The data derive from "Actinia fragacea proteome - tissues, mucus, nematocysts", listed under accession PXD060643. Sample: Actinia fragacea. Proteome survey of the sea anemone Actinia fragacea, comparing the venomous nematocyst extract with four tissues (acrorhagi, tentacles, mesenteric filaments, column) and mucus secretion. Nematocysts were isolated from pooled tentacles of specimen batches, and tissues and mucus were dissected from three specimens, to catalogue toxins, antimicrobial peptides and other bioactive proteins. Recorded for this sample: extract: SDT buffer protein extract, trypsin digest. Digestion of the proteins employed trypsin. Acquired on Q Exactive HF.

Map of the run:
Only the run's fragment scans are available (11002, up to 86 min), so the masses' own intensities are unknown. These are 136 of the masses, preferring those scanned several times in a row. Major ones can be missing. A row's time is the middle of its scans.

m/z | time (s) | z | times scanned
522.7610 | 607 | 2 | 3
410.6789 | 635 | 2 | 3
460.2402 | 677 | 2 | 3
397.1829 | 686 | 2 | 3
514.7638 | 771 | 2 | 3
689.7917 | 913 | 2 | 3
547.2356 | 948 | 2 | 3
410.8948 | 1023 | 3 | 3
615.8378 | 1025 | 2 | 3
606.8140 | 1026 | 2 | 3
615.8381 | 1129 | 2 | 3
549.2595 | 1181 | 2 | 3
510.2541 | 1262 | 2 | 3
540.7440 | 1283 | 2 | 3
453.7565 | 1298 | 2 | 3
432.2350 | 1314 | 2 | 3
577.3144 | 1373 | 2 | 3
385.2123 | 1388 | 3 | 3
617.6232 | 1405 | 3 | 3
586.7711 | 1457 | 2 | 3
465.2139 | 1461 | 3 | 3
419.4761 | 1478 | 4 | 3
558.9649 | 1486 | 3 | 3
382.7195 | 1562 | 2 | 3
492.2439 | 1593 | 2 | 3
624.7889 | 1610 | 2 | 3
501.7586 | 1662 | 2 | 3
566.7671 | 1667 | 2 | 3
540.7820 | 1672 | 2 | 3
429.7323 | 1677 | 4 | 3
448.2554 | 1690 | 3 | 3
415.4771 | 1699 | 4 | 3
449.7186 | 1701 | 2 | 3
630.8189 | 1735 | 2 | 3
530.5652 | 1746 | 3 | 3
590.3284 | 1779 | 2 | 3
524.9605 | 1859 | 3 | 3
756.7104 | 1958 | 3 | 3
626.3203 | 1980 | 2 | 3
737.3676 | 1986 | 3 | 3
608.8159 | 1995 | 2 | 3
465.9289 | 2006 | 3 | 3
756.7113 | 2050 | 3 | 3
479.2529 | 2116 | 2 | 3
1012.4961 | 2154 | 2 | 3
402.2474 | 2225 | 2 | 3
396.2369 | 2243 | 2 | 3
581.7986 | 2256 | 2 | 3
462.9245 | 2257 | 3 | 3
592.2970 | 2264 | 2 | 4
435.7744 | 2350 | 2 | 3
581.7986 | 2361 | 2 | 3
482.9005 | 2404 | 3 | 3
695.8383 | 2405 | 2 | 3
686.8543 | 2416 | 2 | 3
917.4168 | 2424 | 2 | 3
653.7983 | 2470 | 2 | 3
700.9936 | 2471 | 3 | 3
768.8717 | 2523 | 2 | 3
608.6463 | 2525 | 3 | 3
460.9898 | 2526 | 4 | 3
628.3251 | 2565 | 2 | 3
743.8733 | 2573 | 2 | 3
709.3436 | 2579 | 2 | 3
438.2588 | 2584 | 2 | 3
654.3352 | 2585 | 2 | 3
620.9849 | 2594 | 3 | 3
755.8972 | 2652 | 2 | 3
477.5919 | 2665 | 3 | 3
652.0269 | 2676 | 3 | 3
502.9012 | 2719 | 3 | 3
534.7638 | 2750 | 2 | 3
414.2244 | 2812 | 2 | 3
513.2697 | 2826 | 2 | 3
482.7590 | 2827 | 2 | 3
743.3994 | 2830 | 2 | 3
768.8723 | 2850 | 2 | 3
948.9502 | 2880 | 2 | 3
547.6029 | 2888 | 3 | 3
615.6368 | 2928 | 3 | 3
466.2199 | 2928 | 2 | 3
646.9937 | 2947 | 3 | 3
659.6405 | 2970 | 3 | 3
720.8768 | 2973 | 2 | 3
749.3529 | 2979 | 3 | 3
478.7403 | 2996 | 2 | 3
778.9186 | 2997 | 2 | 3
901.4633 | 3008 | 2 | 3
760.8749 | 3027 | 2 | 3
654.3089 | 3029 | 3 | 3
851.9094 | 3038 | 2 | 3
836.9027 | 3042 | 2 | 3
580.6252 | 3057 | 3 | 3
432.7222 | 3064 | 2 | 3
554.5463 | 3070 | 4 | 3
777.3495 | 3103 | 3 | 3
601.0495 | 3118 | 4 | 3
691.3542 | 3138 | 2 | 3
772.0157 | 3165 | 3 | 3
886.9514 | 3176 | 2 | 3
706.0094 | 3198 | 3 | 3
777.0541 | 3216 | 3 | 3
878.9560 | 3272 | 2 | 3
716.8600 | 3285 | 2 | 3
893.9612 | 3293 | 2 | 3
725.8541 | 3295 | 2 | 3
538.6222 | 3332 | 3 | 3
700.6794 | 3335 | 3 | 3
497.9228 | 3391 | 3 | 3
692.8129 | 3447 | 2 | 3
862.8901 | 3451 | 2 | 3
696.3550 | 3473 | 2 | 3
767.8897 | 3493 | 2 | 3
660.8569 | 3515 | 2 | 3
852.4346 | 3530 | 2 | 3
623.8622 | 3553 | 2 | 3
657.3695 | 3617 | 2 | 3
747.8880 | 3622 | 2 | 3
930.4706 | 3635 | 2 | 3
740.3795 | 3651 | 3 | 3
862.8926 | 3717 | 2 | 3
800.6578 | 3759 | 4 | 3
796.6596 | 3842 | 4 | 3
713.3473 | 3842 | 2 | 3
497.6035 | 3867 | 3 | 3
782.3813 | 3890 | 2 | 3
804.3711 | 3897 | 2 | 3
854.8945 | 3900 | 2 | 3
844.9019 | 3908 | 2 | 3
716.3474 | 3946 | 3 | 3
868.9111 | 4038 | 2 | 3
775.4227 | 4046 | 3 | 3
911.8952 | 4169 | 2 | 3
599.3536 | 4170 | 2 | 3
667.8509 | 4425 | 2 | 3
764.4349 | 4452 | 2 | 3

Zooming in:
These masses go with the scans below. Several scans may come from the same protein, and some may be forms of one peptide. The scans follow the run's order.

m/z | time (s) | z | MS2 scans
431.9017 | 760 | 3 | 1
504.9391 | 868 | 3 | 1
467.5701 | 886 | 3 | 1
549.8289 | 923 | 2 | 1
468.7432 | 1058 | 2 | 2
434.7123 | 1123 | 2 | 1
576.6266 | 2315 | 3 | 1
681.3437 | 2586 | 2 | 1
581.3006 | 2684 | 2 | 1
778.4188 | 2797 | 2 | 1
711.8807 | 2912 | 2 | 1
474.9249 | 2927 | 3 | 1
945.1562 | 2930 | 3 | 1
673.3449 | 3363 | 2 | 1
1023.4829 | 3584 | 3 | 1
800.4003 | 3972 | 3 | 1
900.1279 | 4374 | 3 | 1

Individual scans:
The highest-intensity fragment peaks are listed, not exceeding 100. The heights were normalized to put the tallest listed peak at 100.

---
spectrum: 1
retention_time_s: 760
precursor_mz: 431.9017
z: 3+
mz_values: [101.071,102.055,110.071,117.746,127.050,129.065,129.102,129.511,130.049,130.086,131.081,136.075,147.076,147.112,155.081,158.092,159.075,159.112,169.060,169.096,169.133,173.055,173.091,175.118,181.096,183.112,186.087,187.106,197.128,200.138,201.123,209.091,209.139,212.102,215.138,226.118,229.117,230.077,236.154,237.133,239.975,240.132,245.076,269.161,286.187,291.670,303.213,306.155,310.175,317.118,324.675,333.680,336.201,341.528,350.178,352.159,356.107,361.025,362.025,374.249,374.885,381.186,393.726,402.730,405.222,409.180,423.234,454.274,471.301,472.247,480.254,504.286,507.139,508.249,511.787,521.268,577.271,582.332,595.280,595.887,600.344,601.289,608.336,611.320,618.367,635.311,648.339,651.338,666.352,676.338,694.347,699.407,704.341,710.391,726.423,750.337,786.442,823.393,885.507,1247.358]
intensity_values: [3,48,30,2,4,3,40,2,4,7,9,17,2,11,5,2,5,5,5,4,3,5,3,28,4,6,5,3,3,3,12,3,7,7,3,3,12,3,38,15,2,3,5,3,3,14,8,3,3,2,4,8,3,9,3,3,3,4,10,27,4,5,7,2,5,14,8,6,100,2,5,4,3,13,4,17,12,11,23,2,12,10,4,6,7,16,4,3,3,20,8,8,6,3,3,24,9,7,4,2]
Candidates, best first: {"GDVHVSVEPAKR": "very high, 99%"}
From: Filamin-A-like (LOC116305872, A0A6P8IWE9, Actinia tenebrosa)
Peak identities: immonium E at 102.055, immonium H at 110.071, y1-NH3 at 158.092, internal VS-CO at 159.112, internal PA at 169.096, b2 at 173.055, y1 at 175.118, internal VS at 187.106, internal AK at 200.138, internal VE-CO at 201.123, internal VH-CO at 209.139, internal VE at 229.117, y4^2+ at 236.154, internal VH at 237.133, y2-NH3 at 286.187, y5-H2O^2+ at 291.670, y2 at 303.213, internal VHV at 336.201, y9^3+ at 341.528, internal DVH at 352.159, y3 at 374.249, a4 at 381.186, y7^2+ at 393.726, b4 at 409.180, internal VHVS at 423.234, y4-NH3 at 454.274, y4 at 471.301, a5 at 480.254, b5 at 508.249, y9^2+ at 511.787, b6-H2O at 577.271, y5-H2O at 582.332, b6 at 595.280, y5 at 600.344, a7 at 666.352, b7-H2O at 676.338, b7 at 694.347, y6 at 699.407, y7 at 786.442, b8 at 823.393, y8 at 885.507

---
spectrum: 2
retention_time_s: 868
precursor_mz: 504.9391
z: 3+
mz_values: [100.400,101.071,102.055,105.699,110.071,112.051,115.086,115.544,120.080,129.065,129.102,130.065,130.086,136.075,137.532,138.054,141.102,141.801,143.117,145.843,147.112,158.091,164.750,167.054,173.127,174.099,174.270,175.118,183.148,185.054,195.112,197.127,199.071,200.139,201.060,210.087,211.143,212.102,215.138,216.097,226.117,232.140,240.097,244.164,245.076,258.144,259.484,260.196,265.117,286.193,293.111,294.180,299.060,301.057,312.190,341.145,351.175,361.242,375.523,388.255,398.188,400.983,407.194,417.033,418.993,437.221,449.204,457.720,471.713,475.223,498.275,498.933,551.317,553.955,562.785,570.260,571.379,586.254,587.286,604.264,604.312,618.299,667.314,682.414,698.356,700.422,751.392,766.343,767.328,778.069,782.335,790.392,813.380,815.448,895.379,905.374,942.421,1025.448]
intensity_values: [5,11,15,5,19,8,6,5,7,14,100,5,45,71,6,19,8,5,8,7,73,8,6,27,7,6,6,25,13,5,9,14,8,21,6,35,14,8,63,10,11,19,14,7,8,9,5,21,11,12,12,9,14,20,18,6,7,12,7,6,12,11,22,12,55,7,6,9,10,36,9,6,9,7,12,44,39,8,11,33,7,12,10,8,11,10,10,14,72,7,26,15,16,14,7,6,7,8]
Candidates, best first: {"RPNSDKDEPLTLK": "very high, 99%"}
From: Filamin-A-like (LOC116305872, A0A6P8IWE9, Actinia tenebrosa)
Peak identities: immonium E at 102.055, y1-H2O at 129.102, y1-NH3 at 130.086, y1 at 147.112, y2 at 260.196, y5^2+ at 286.193, internal PLT-H2O at 294.180, internal PLT at 312.190, b3-NH3 at 351.175, y3 at 361.242, b7-H2O^2+ at 398.188, b7^2+ at 407.194, b4-H2O at 437.221, b8^2+ at 471.713, parent-H2O^3+ at 498.933, b5 at 570.260, y5 at 571.379, b11-H2O^2+ at 618.299, y6-H2O at 682.414, b6 at 698.356, y6 at 700.422, b7 at 813.380, y7 at 815.448, b8 at 942.421

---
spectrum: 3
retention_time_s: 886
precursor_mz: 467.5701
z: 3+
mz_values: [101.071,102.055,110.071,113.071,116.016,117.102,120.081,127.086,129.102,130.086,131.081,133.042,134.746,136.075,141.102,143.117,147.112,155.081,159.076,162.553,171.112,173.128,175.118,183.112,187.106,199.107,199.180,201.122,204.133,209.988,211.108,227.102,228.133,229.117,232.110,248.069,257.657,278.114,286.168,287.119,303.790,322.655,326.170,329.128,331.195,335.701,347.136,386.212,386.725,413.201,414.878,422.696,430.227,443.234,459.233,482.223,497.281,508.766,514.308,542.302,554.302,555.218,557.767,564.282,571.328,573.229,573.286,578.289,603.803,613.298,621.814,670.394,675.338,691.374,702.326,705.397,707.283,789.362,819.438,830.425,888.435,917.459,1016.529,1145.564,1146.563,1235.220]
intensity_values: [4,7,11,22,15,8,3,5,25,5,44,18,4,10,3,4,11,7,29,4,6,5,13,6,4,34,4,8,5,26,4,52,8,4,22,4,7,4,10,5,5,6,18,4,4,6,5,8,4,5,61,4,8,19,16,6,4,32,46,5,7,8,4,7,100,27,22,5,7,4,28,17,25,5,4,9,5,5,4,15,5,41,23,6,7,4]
Candidates, best first: {"GTPEVSC(+57.02)VGPNRK": "very high, 99%"}
From: Filamin-A-like (LOC116305872, A0A6P8IWE9, Actinia tenebrosa)
Peak identities: immonium E at 102.055, internal GP-CO at 127.086, y1-H2O at 129.102, y1-NH3 at 130.086, a2 at 131.081, immonium C(cam) at 133.042, y1 at 147.112, internal GP at 155.081, b2 at 159.076, internal TP-CO at 171.112, internal VS at 187.106, internal TP at 199.107, internal EV-CO at 201.122, internal EV-H2O at 211.108, internal PE at 227.102, a3 at 228.133, internal EV at 229.117, internal SC(+57.02) at 248.069, y4^2+ at 257.657, y5^2+ at 286.168, internal PEV at 326.170, internal VSC(+57.02)-H2O at 329.128, y6^2+ at 335.701, internal VSC(+57.02) at 347.136, internal PEVS at 413.201, y11^3+ at 414.878, y8^2+ at 459.233, y4-NH3 at 497.281, y9^2+ at 508.766, y4 at 514.308, y5-NH3 at 554.302, y10-H2O^2+ at 564.282, y5 at 571.328, internal PEVSC(+57.02) at 573.229, y10^2+ at 573.286, y11-NH3^2+ at 613.298, y11^2+ at 621.814, y6 at 670.394, y7 at 830.425, y8 at 917.459, y9 at 1016.529, y10 at 1145.564, y10 M+1 at 1146.563

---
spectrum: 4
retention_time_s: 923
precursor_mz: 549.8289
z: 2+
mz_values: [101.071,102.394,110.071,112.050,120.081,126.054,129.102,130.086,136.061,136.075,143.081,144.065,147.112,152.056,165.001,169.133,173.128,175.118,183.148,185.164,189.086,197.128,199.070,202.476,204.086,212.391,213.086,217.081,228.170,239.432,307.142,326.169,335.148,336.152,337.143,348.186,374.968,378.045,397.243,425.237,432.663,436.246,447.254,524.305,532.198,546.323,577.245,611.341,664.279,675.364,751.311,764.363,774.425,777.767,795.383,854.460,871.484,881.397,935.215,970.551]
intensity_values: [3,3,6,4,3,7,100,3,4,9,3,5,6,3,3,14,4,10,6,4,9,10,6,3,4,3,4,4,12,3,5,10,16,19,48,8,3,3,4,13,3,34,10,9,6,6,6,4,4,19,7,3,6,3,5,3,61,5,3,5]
Candidates, best first: {"KVPVEVVSNK": "very high, 99%"}
From: Filamin-A-like (LOC116305872, A0A6P8IWE9, Actinia tenebrosa)
Peak identities: y1-H2O at 129.102, y1-NH3 at 130.086, y1 at 147.112, b2 at 228.170, internal PVE at 326.169, y3 at 348.186, internal VPVE at 425.237, y8^2+ at 436.246, y4 at 447.254, internal PVEVV at 524.305, y5 at 546.323, internal PVEVVS at 611.341, y6 at 675.364, y7 at 774.425, y8-NH3 at 854.460, y8 at 871.484, y9 at 970.551

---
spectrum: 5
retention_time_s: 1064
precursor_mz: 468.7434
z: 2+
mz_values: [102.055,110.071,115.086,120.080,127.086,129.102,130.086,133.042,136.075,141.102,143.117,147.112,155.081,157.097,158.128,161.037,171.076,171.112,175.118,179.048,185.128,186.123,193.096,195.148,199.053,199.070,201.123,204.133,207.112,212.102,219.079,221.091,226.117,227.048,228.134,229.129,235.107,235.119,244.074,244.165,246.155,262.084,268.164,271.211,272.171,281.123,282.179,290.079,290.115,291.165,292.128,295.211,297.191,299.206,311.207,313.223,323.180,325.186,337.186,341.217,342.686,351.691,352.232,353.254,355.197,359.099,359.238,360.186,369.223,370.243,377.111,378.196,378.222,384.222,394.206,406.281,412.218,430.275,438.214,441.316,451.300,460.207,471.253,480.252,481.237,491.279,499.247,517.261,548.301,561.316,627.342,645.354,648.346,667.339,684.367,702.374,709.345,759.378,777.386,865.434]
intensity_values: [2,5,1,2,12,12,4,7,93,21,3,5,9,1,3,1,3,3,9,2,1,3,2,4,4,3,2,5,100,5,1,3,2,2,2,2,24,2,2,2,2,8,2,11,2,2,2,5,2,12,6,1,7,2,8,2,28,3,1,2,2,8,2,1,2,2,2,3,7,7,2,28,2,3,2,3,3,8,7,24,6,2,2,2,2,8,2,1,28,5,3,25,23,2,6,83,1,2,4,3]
Candidates, best first: {"AYGPGLSSGK": "very high, 99%"}
From: Filamin-A-like (LOC116305872, A0A6P8IWE9, Actinia tenebrosa)
Peak identities: internal GP-CO at 127.086, y1-H2O at 129.102, y1-NH3 at 130.086, immonium Y at 136.075, internal GL-CO at 143.117, y1 at 147.112, internal GP at 155.081, internal GL at 171.112, y2-H2O at 186.123, internal YG-CO at 193.096, internal LS at 201.123, y2 at 204.133, a2 at 207.112, internal GPG at 212.102, internal YG at 221.091, b2 at 235.107, internal PGL at 268.164, y3 at 291.165, b3 at 292.128, y7^2+ at 323.180, internal GPGL at 325.186, y8-H2O^2+ at 342.686, y8^2+ at 351.691, internal PGLS at 355.197, y4-H2O at 360.186, y4 at 378.196, y5 at 491.279, internal PGLSSG at 499.247, y6 at 548.301, y7-H2O at 627.342, y7 at 645.354, y8-H2O at 684.367, y8 at 702.374, y9 at 865.434

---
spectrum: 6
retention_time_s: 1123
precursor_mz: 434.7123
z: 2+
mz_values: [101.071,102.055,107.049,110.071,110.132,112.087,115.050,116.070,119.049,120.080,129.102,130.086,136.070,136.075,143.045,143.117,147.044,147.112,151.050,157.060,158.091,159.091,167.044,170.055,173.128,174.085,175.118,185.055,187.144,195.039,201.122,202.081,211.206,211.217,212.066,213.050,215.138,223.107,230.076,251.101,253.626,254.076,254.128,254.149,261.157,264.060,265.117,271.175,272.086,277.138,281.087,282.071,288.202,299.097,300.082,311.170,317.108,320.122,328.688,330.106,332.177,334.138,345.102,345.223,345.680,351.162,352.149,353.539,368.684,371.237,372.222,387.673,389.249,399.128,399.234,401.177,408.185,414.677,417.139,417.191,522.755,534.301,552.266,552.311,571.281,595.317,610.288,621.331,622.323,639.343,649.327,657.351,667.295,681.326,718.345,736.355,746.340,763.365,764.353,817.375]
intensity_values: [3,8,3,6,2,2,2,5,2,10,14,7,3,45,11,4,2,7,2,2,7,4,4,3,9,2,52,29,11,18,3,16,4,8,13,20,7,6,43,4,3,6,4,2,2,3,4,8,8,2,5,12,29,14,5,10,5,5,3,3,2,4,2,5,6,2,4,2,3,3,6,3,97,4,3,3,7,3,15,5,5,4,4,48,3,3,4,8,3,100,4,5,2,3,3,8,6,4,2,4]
Candidates, best first: {"DNSYTIR": "very high, 99%"}
From: Filamin-A-like (LOC116305872, A0A6P8IWE9, Actinia tenebrosa)
Peak identities: immonium R-NH3 at 112.087, immonium Y at 136.075, y1-NH3 at 158.091, y1 at 175.118, internal TI-CO at 187.144, a2 at 202.081, b2-H2O at 212.066, b2-NH3 at 213.050, internal TI at 215.138, internal SY-CO at 223.107, b2 at 230.076, internal SY at 251.101, internal YT at 265.117, y2-NH3 at 271.175, y2 at 288.202, b3-H2O at 299.097, b3-NH3 at 300.082, y5-H2O^2+ at 311.170, b3 at 317.108, internal SYT-H2O at 334.138, internal SYT at 352.149, y6-NH3^2+ at 368.684, y3-H2O at 371.237, y3-NH3 at 372.222, y3 at 389.249, y4-H2O at 534.301, y4 at 552.311, y5-H2O at 621.331, y5-NH3 at 622.323, y5 at 639.343, y6-NH3 at 736.355

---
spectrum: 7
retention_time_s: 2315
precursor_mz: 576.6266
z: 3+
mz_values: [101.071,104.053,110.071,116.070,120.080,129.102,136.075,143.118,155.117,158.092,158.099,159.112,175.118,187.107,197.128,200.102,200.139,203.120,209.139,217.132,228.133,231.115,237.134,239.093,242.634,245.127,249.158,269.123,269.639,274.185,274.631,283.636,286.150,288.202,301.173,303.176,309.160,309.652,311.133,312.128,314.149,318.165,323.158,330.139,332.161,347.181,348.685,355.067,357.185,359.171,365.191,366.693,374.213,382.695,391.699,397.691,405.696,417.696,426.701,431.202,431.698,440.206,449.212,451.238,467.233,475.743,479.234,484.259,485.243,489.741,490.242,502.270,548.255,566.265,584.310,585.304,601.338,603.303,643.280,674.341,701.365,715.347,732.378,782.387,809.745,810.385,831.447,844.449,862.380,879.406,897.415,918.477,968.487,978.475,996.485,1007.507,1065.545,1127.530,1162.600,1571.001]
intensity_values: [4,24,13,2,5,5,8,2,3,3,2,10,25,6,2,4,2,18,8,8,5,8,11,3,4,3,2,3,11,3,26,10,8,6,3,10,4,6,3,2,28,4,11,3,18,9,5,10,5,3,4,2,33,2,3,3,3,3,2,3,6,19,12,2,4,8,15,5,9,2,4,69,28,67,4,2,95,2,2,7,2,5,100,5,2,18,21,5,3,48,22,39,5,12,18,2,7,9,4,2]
Candidates, best first: {"HVQNSPFSVMVQAQR": "very high, 99%"}
From: Filamin-A-like (LOC116305872, A0A6P8IWE9, Actinia tenebrosa)
Peak identities: immonium Q at 101.071, immonium M at 104.053, immonium H at 110.071, immonium F at 120.080, y1-NH3 at 158.092, internal SV-CO at 159.112, y1 at 175.118, internal SV at 187.107, internal QA at 200.102, internal VQ-CO at 200.139, a2 at 209.139, internal PF-CO at 217.132, internal VQ at 228.133, b4-H2O^2+ at 231.115, b2 at 237.134, internal PF at 245.127, b5-H2O^2+ at 274.631, b5^2+ at 283.636, y2-NH3 at 286.150, y5^2+ at 301.173, y2 at 303.176, internal QNS-H2O at 312.128, b6-H2O^2+ at 323.158, internal QNS at 330.139, b6^2+ at 332.161, b3-H2O at 347.181, y3-NH3 at 357.185, internal MVQ at 359.171, b3 at 365.191, y6^2+ at 366.693, y3 at 374.213, b7^2+ at 405.696, b8-H2O^2+ at 440.206, b8^2+ at 449.212, a4 at 451.238, b4 at 479.234, y4-H2O at 484.259, y4-NH3 at 485.243, b9-H2O^2+ at 489.741, y4 at 502.270, b5-H2O at 548.255, b5 at 566.265, y5-NH3 at 584.310, y5 at 601.338, y6-NH3 at 715.347, y6 at 732.378, a7 at 782.387, b7 at 810.385, y7 at 831.447, b8-H2O at 879.406, b8 at 897.415, y8 at 918.477, a9 at 968.487, b9-H2O at 978.475, b9 at 996.485, y9 at 1065.545, b10 at 1127.530, y10 at 1162.600

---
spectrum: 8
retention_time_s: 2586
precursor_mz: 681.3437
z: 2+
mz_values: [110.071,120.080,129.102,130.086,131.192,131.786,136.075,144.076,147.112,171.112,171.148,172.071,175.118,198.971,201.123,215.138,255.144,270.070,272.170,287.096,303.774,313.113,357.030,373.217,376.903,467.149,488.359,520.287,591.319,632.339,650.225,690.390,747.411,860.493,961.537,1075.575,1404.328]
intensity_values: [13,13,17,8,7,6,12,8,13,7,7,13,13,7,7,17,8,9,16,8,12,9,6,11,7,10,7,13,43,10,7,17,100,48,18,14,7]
Candidates, best first: {"NGDNTLGVAFTPR": "very high, 99%"}
From: Filamin-A-like (LOC116305872, A0A6P8IWE9, Actinia tenebrosa)
Peak identities: immonium F at 120.080, a2 at 144.076, internal LG at 171.112, b2 at 172.071, y1 at 175.118, internal TL at 215.138, y2-NH3 at 255.144, b3-NH3 at 270.070, y2 at 272.170, b3 at 287.096, y3 at 373.217, y4 at 520.287, y5 at 591.319, y6 at 690.390, y7 at 747.411, y8 at 860.493, y9 at 961.537, y10 at 1075.575

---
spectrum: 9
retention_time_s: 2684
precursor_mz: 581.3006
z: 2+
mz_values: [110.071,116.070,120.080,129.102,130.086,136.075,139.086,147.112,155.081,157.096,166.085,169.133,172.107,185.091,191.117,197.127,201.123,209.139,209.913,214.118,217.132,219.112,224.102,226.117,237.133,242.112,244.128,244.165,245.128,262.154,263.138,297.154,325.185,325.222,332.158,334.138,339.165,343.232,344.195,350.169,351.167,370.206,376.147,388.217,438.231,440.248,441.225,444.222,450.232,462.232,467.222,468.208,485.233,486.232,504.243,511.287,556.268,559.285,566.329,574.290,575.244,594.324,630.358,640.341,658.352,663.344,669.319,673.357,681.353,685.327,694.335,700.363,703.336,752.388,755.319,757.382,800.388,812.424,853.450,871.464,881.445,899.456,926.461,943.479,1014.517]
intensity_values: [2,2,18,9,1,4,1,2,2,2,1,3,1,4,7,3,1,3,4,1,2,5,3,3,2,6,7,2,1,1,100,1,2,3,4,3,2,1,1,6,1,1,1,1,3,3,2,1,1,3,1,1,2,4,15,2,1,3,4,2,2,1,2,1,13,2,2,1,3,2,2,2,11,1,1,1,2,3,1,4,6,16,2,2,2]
Candidates, best first: {"FADKPVPGSPF": "very high, 99%"}
From: Filamin-A-like (LOC116305872, A0A6P8IWE9, Actinia tenebrosa)
Peak identities: immonium F at 120.080, internal PG at 155.081, internal SP-CO at 157.096, y1 at 166.085, internal PV-CO at 169.133, internal SP at 185.091, a2 at 191.117, internal PV at 197.127, b2 at 219.112, internal PGS-H2O at 224.102, internal PGS at 242.112, internal DK at 244.128, y2-H2O at 245.128, y2 at 263.138, internal KPV at 325.222, y3-H2O at 332.158, b3 at 334.138, internal PGSP at 339.165, y3 at 350.169, internal PVPGS at 438.231, internal DKPV at 440.248, b9-H2O^2+ at 441.225, b4-H2O at 444.222, b9^2+ at 450.232, b4 at 462.232, y5-H2O at 486.232, y5 at 504.243, b5 at 559.285, a6 at 630.358, b6-H2O at 640.341, b6 at 658.352, y7 at 700.363, b8 at 812.424, a9 at 871.464, b9-H2O at 881.445, b9 at 899.456, y9-NH3 at 926.461, y9 at 943.479, y10 at 1014.517

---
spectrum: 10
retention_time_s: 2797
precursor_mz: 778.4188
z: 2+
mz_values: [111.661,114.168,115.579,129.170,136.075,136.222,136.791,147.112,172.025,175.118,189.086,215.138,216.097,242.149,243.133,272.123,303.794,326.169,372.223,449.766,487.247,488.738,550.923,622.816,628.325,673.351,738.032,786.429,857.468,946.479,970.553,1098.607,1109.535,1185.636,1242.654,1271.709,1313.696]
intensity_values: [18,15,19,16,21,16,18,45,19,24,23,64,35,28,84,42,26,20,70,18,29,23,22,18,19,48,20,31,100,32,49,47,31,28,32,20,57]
Candidates, best first: {"LEAGSGALALSVDGPAK": "very high, 99%"}
From: Filamin-A-like (LOC116305872, A0A6P8IWE9, Actinia tenebrosa)
Peak identities: y1 at 147.112, a2 at 215.138, internal AGS at 216.097, internal GAL at 242.149, b2 at 243.133, internal VDG at 272.123, y4 at 372.223, y5 at 487.247, y7 at 673.351, y8 at 786.429, y9 at 857.468, y10 at 970.553, y12 at 1098.607, y13 at 1185.636, y14 at 1242.654, y15 at 1313.696

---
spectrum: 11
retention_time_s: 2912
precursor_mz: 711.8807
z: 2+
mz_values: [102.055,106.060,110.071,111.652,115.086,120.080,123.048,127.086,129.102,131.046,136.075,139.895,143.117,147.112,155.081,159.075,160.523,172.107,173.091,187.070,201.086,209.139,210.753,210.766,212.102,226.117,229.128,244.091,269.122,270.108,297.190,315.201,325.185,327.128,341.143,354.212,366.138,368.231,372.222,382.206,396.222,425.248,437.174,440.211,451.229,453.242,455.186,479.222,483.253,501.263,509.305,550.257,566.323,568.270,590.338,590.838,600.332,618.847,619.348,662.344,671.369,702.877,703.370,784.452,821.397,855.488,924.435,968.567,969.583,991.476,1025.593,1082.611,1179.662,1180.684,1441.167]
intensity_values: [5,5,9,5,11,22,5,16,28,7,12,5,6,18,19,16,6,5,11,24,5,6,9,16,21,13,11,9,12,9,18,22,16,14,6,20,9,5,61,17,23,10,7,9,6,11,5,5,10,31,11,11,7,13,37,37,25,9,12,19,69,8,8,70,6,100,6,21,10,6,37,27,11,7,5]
Candidates, best first: {"DAGPGGLAIAVEGPAK": "very high, 99%"}
From: Filamin-A-like (LOC116305872, A0A6P8IWE9, Actinia tenebrosa)
Peak identities: immonium E at 102.055, internal GP-CO at 127.086, y1-H2O at 129.102, y1 at 147.112, internal GP at 155.081, a2 at 159.075, b2 at 187.070, internal GPG at 212.102, internal AGP at 226.117, b3 at 244.091, internal GPGG at 269.122, y3-H2O at 297.190, y3 at 315.201, internal PGGL at 325.185, b4 at 341.143, y4-H2O at 354.212, y4 at 372.222, internal PGGLA at 396.222, b6-H2O at 437.174, b6 at 455.186, y5-H2O at 483.253, y5 at 501.263, internal PGGLAI at 509.305, b7-H2O at 550.257, b7 at 568.270, y13^2+ at 590.338, y13^2+ M+1 at 590.838, y6 at 600.332, y14^2+ at 618.847, y14^2+ M+1 at 619.348, y7 at 671.369, parent-H2O^2+ at 702.877, parent-NH3^2+ at 703.370, y8 at 784.452, y9 at 855.488, y10 at 968.567, y11 at 1025.593, y12 at 1082.611, y13 at 1179.662

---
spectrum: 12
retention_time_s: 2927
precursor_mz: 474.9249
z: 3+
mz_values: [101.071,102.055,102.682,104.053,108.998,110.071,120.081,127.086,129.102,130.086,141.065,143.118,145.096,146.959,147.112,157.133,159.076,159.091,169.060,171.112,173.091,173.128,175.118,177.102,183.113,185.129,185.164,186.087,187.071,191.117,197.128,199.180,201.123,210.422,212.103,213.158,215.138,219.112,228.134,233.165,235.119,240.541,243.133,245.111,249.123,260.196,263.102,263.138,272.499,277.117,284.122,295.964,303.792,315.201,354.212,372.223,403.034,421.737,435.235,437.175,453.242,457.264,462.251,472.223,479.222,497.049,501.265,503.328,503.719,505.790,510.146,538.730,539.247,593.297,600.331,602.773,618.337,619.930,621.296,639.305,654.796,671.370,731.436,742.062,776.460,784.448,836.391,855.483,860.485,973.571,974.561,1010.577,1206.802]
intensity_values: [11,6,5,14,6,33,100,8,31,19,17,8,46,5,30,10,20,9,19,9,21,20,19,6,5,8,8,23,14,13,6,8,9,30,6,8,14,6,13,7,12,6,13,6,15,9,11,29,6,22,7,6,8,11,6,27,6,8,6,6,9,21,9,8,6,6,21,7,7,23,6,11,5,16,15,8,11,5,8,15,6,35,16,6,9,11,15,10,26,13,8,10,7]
Same neutral mass as scan 11, in a different charge state and at about the same time. Shared peaks include that scan's y1, y3, y4, y5, y6, y7, y8 and y9.
Candidates, best first: {"DAGPGGLAIAVEGPAK": "very high, 99%"}
From: Filamin-A-like (LOC116305872, A0A6P8IWE9, Actinia tenebrosa)
Peak identities: immonium E at 102.055, y1-H2O at 129.102, y1-NH3 at 130.086, y1 at 147.112, a2 at 159.076, b2-H2O at 169.060, b2 at 187.071, y2-NH3 at 201.123, internal GPG at 212.103, internal GGL at 228.134, internal EGP at 284.122, y3 at 315.201, y4-H2O at 354.212, y4 at 372.223, b6-H2O at 437.175, y5 at 501.265, y6 at 600.331, b8-H2O at 621.296, b8 at 639.305, y7 at 671.370, y8 at 784.448, y9 at 855.483

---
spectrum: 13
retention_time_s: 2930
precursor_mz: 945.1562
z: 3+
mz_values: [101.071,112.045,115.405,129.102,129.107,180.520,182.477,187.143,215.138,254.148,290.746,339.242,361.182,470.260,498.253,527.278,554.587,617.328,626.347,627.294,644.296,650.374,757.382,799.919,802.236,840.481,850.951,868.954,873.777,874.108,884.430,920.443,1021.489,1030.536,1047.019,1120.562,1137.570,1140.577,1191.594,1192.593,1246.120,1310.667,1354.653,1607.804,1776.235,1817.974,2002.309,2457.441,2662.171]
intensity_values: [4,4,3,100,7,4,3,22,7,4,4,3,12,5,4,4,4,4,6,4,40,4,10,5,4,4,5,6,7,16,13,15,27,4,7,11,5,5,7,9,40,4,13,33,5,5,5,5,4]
Candidates, best first: {"TIKPDSVVEEKPGVYAVTYLPADEGR": "very high, 99%"}
From: Filamin-A-like (LOC116305872, A0A6P8IWE9, Actinia tenebrosa)
Peak identities: a2 at 187.143, b2 at 215.138, internal PGV at 254.148, y3 at 361.182, internal PDSVV at 498.253, internal PDSVVE at 627.294, y6 at 644.296, y7 at 757.382, b8 at 840.481, y24^3+ at 873.777, y24^3+ M+1 at 874.108, y8 at 920.443, y9 at 1021.489, b19-NH3^2+ at 1030.536, y19^2+ at 1047.019, y10 at 1120.562, y11 at 1191.594, y11 M+1 at 1192.593, y23^2+ at 1246.120, y12 at 1354.653, y15 at 1607.804

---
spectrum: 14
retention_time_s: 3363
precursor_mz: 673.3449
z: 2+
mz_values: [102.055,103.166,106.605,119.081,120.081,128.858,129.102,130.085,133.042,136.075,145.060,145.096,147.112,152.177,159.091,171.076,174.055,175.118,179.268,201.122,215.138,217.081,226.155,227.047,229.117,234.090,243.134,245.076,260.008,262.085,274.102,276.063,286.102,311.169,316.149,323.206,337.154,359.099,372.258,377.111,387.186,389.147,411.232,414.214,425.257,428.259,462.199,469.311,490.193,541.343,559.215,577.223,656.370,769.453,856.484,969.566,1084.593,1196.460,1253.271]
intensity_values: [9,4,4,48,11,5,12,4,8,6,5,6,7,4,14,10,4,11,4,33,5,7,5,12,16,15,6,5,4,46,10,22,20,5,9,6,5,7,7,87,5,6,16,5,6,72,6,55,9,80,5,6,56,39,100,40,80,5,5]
Candidates, best first: {"TC(+57.02)DLSLDIPGVR": "very high, 99%"}
From: Filamin-A-like (LOC116305872, A0A6P8IWE9, Actinia tenebrosa)
Peak identities: immonium C(cam) at 133.042, y1 at 175.118, internal LS at 201.122, internal DL at 229.117, a2 at 234.090, b2 at 262.085, internal C(+57.02)D at 276.063, internal DLS at 316.149, b3-H2O at 359.099, b3 at 377.111, internal C(+57.02)DL at 389.147, y4-NH3 at 411.232, y4 at 428.259, a4 at 462.199, b4 at 490.193, y5 at 541.343, b5-H2O at 559.215, b5 at 577.223, y6 at 656.370, y7 at 769.453, y8 at 856.484, y9 at 969.566, y10 at 1084.593

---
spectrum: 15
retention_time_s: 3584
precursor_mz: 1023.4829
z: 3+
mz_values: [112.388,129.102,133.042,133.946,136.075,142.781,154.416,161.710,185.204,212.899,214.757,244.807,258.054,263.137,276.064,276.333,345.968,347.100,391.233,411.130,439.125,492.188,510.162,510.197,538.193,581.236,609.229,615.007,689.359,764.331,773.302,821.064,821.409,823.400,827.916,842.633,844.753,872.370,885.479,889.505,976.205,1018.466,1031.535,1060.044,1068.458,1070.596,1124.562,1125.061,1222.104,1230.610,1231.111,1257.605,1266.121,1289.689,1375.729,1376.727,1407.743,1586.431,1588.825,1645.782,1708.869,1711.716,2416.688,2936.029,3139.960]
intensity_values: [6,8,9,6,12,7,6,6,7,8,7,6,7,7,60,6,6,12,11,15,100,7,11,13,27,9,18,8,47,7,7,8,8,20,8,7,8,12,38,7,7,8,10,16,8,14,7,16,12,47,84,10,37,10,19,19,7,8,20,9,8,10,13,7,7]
Candidates, best first: {"C(+57.02)DYVAPDEGPYNVNVSFAGKPVPNSPFK": "high, 90%"}
From: Filamin-A-like (LOC116305872, A0A6P8IWE9, Actinia tenebrosa)
Peak identities: y1-H2O at 129.102, a1 at 133.042, immonium Y at 136.075, b2-H2O at 258.054, internal YV at 263.137, b2 at 276.064, y3 at 391.233, a3 at 411.130, b3 at 439.125, a4 at 510.197, b4 at 538.193, a5 at 581.236, b5 at 609.229, y6 at 689.359, y8 at 885.479, y19^2+ at 1031.535, y20^2+ at 1060.044, y10 at 1070.596, y21^2+ at 1124.562, y21^2+ M+1 at 1125.061, y23-NH3^2+ at 1222.104, y23^2+ at 1230.610, y23^2+ M+1 at 1231.111, y24-NH3^2+ at 1257.605, y24^2+ at 1266.121, y13 at 1375.729, y13 M+1 at 1376.727, y15 at 1588.825

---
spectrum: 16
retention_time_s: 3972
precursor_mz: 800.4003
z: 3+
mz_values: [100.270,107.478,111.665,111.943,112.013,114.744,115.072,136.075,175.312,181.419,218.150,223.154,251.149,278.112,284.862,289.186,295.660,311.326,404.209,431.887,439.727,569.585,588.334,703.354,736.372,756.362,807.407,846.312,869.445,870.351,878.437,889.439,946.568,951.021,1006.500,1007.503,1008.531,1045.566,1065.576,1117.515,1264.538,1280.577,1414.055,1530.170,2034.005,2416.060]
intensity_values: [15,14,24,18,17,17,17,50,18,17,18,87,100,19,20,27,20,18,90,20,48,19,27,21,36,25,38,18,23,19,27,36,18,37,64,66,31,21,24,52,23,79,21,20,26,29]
Candidates, best first: {"HIPGSPFAAQIYNNWDDLAAAK": "very high, 99%"}
From: Filamin-A-like (LOC116305872, A0A6P8IWE9, Actinia tenebrosa)
Peak identities: immonium Y at 136.075, y2 at 218.150, a2 at 223.154, b2 at 251.149, internal YN at 278.112, y3 at 289.186, b8^2+ at 404.209, b9^2+ at 439.727, y6 at 588.334, y7 at 703.354, b7 at 736.372, b8 at 807.407, b9 at 878.437, y8 at 889.439, b10 at 1006.500, b10 M+1 at 1007.503, y10 at 1117.515, y11 at 1280.577

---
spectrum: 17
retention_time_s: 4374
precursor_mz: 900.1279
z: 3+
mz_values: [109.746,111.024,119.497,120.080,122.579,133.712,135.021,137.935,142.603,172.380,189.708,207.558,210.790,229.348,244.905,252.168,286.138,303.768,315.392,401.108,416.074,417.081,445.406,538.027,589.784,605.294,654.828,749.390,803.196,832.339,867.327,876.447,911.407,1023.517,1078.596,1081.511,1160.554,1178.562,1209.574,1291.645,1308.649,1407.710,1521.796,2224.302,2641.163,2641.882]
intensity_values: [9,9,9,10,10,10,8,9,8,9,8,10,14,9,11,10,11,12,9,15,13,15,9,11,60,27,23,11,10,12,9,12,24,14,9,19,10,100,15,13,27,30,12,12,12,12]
Candidates, best first: {"LGDVFPVGHTADVVIPGLDNYGDLSK": "high, 90%"}
From: Filamin-A-like (LOC116305872, A0A6P8IWE9, Actinia tenebrosa)
Peak identities: immonium F at 120.080, b3 at 286.138, y11^2+ at 589.784, b12^2+ at 605.294, b13^2+ at 654.828, y8 at 911.407, b10 at 1023.517, y10 at 1081.511, y11-H2O at 1160.554, y11 at 1178.562, b12 at 1209.574, y12 at 1291.645, b13 at 1308.649, b14 at 1407.710

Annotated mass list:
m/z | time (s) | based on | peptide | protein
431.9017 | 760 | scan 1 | GDVHVSVEPAKR | Filamin-A-like (A0A6P8IWE9)
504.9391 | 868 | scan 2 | RPNSDKDEPLTLK | Filamin-A-like (A0A6P8IWE9)
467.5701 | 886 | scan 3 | GTPEVSC(+57.02)VGPNRK | Filamin-A-like (A0A6P8IWE9)
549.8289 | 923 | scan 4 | KVPVEVVSNK | Filamin-A-like (A0A6P8IWE9)
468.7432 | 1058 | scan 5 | AYGPGLSSGK | Filamin-A-like (A0A6P8IWE9)
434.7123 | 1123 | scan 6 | DNSYTIR | Filamin-A-like (A0A6P8IWE9)
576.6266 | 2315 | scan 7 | HVQNSPFSVMVQAQR | Filamin-A-like (A0A6P8IWE9)
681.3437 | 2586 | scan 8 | NGDNTLGVAFTPR | Filamin-A-like (A0A6P8IWE9)
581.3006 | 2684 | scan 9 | FADKPVPGSPF | Filamin-A-like (A0A6P8IWE9)
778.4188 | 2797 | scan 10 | LEAGSGALALSVDGPAK | Filamin-A-like (A0A6P8IWE9)
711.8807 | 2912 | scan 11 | DAGPGGLAIAVEGPAK | Filamin-A-like (A0A6P8IWE9)
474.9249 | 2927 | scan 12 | DAGPGGLAIAVEGPAK | Filamin-A-like (A0A6P8IWE9)
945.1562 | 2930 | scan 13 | TIKPDSVVEEKPGVYAVTYLPADEGR | Filamin-A-like (A0A6P8IWE9)
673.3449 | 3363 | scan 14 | TC(+57.02)DLSLDIPGVR | Filamin-A-like (A0A6P8IWE9)
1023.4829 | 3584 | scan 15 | C(+57.02)DYVAPDEGPYNVNVSFAGKPVPNSPFK | Filamin-A-like (A0A6P8IWE9)
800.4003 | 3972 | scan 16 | HIPGSPFAAQIYNNWDDLAAAK | Filamin-A-like (A0A6P8IWE9)
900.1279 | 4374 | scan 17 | LGDVFPVGHTADVVIPGLDNYGDLSK | Filamin-A-like (A0A6P8IWE9)

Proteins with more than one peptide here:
- Scans 1, 2, 3, 4, 5, 6, 7, 8, 9, 10, 11, 12, 13, 14, 15, 16 and 17: 16 peptides of Filamin-A-like (LOC116305872, A0A6P8IWE9, Actinia tenebrosa). These scans cover residues 971-982, 1002-1029, 1273-1298, 1453-1475, 1497-1507, 1693-1714, 1785-1825, 2023-2035, 2076-2087, 2101-2113, 2499-2505, 2569-2584, 2737-2746 and 2758-2774 of its 2923 residues.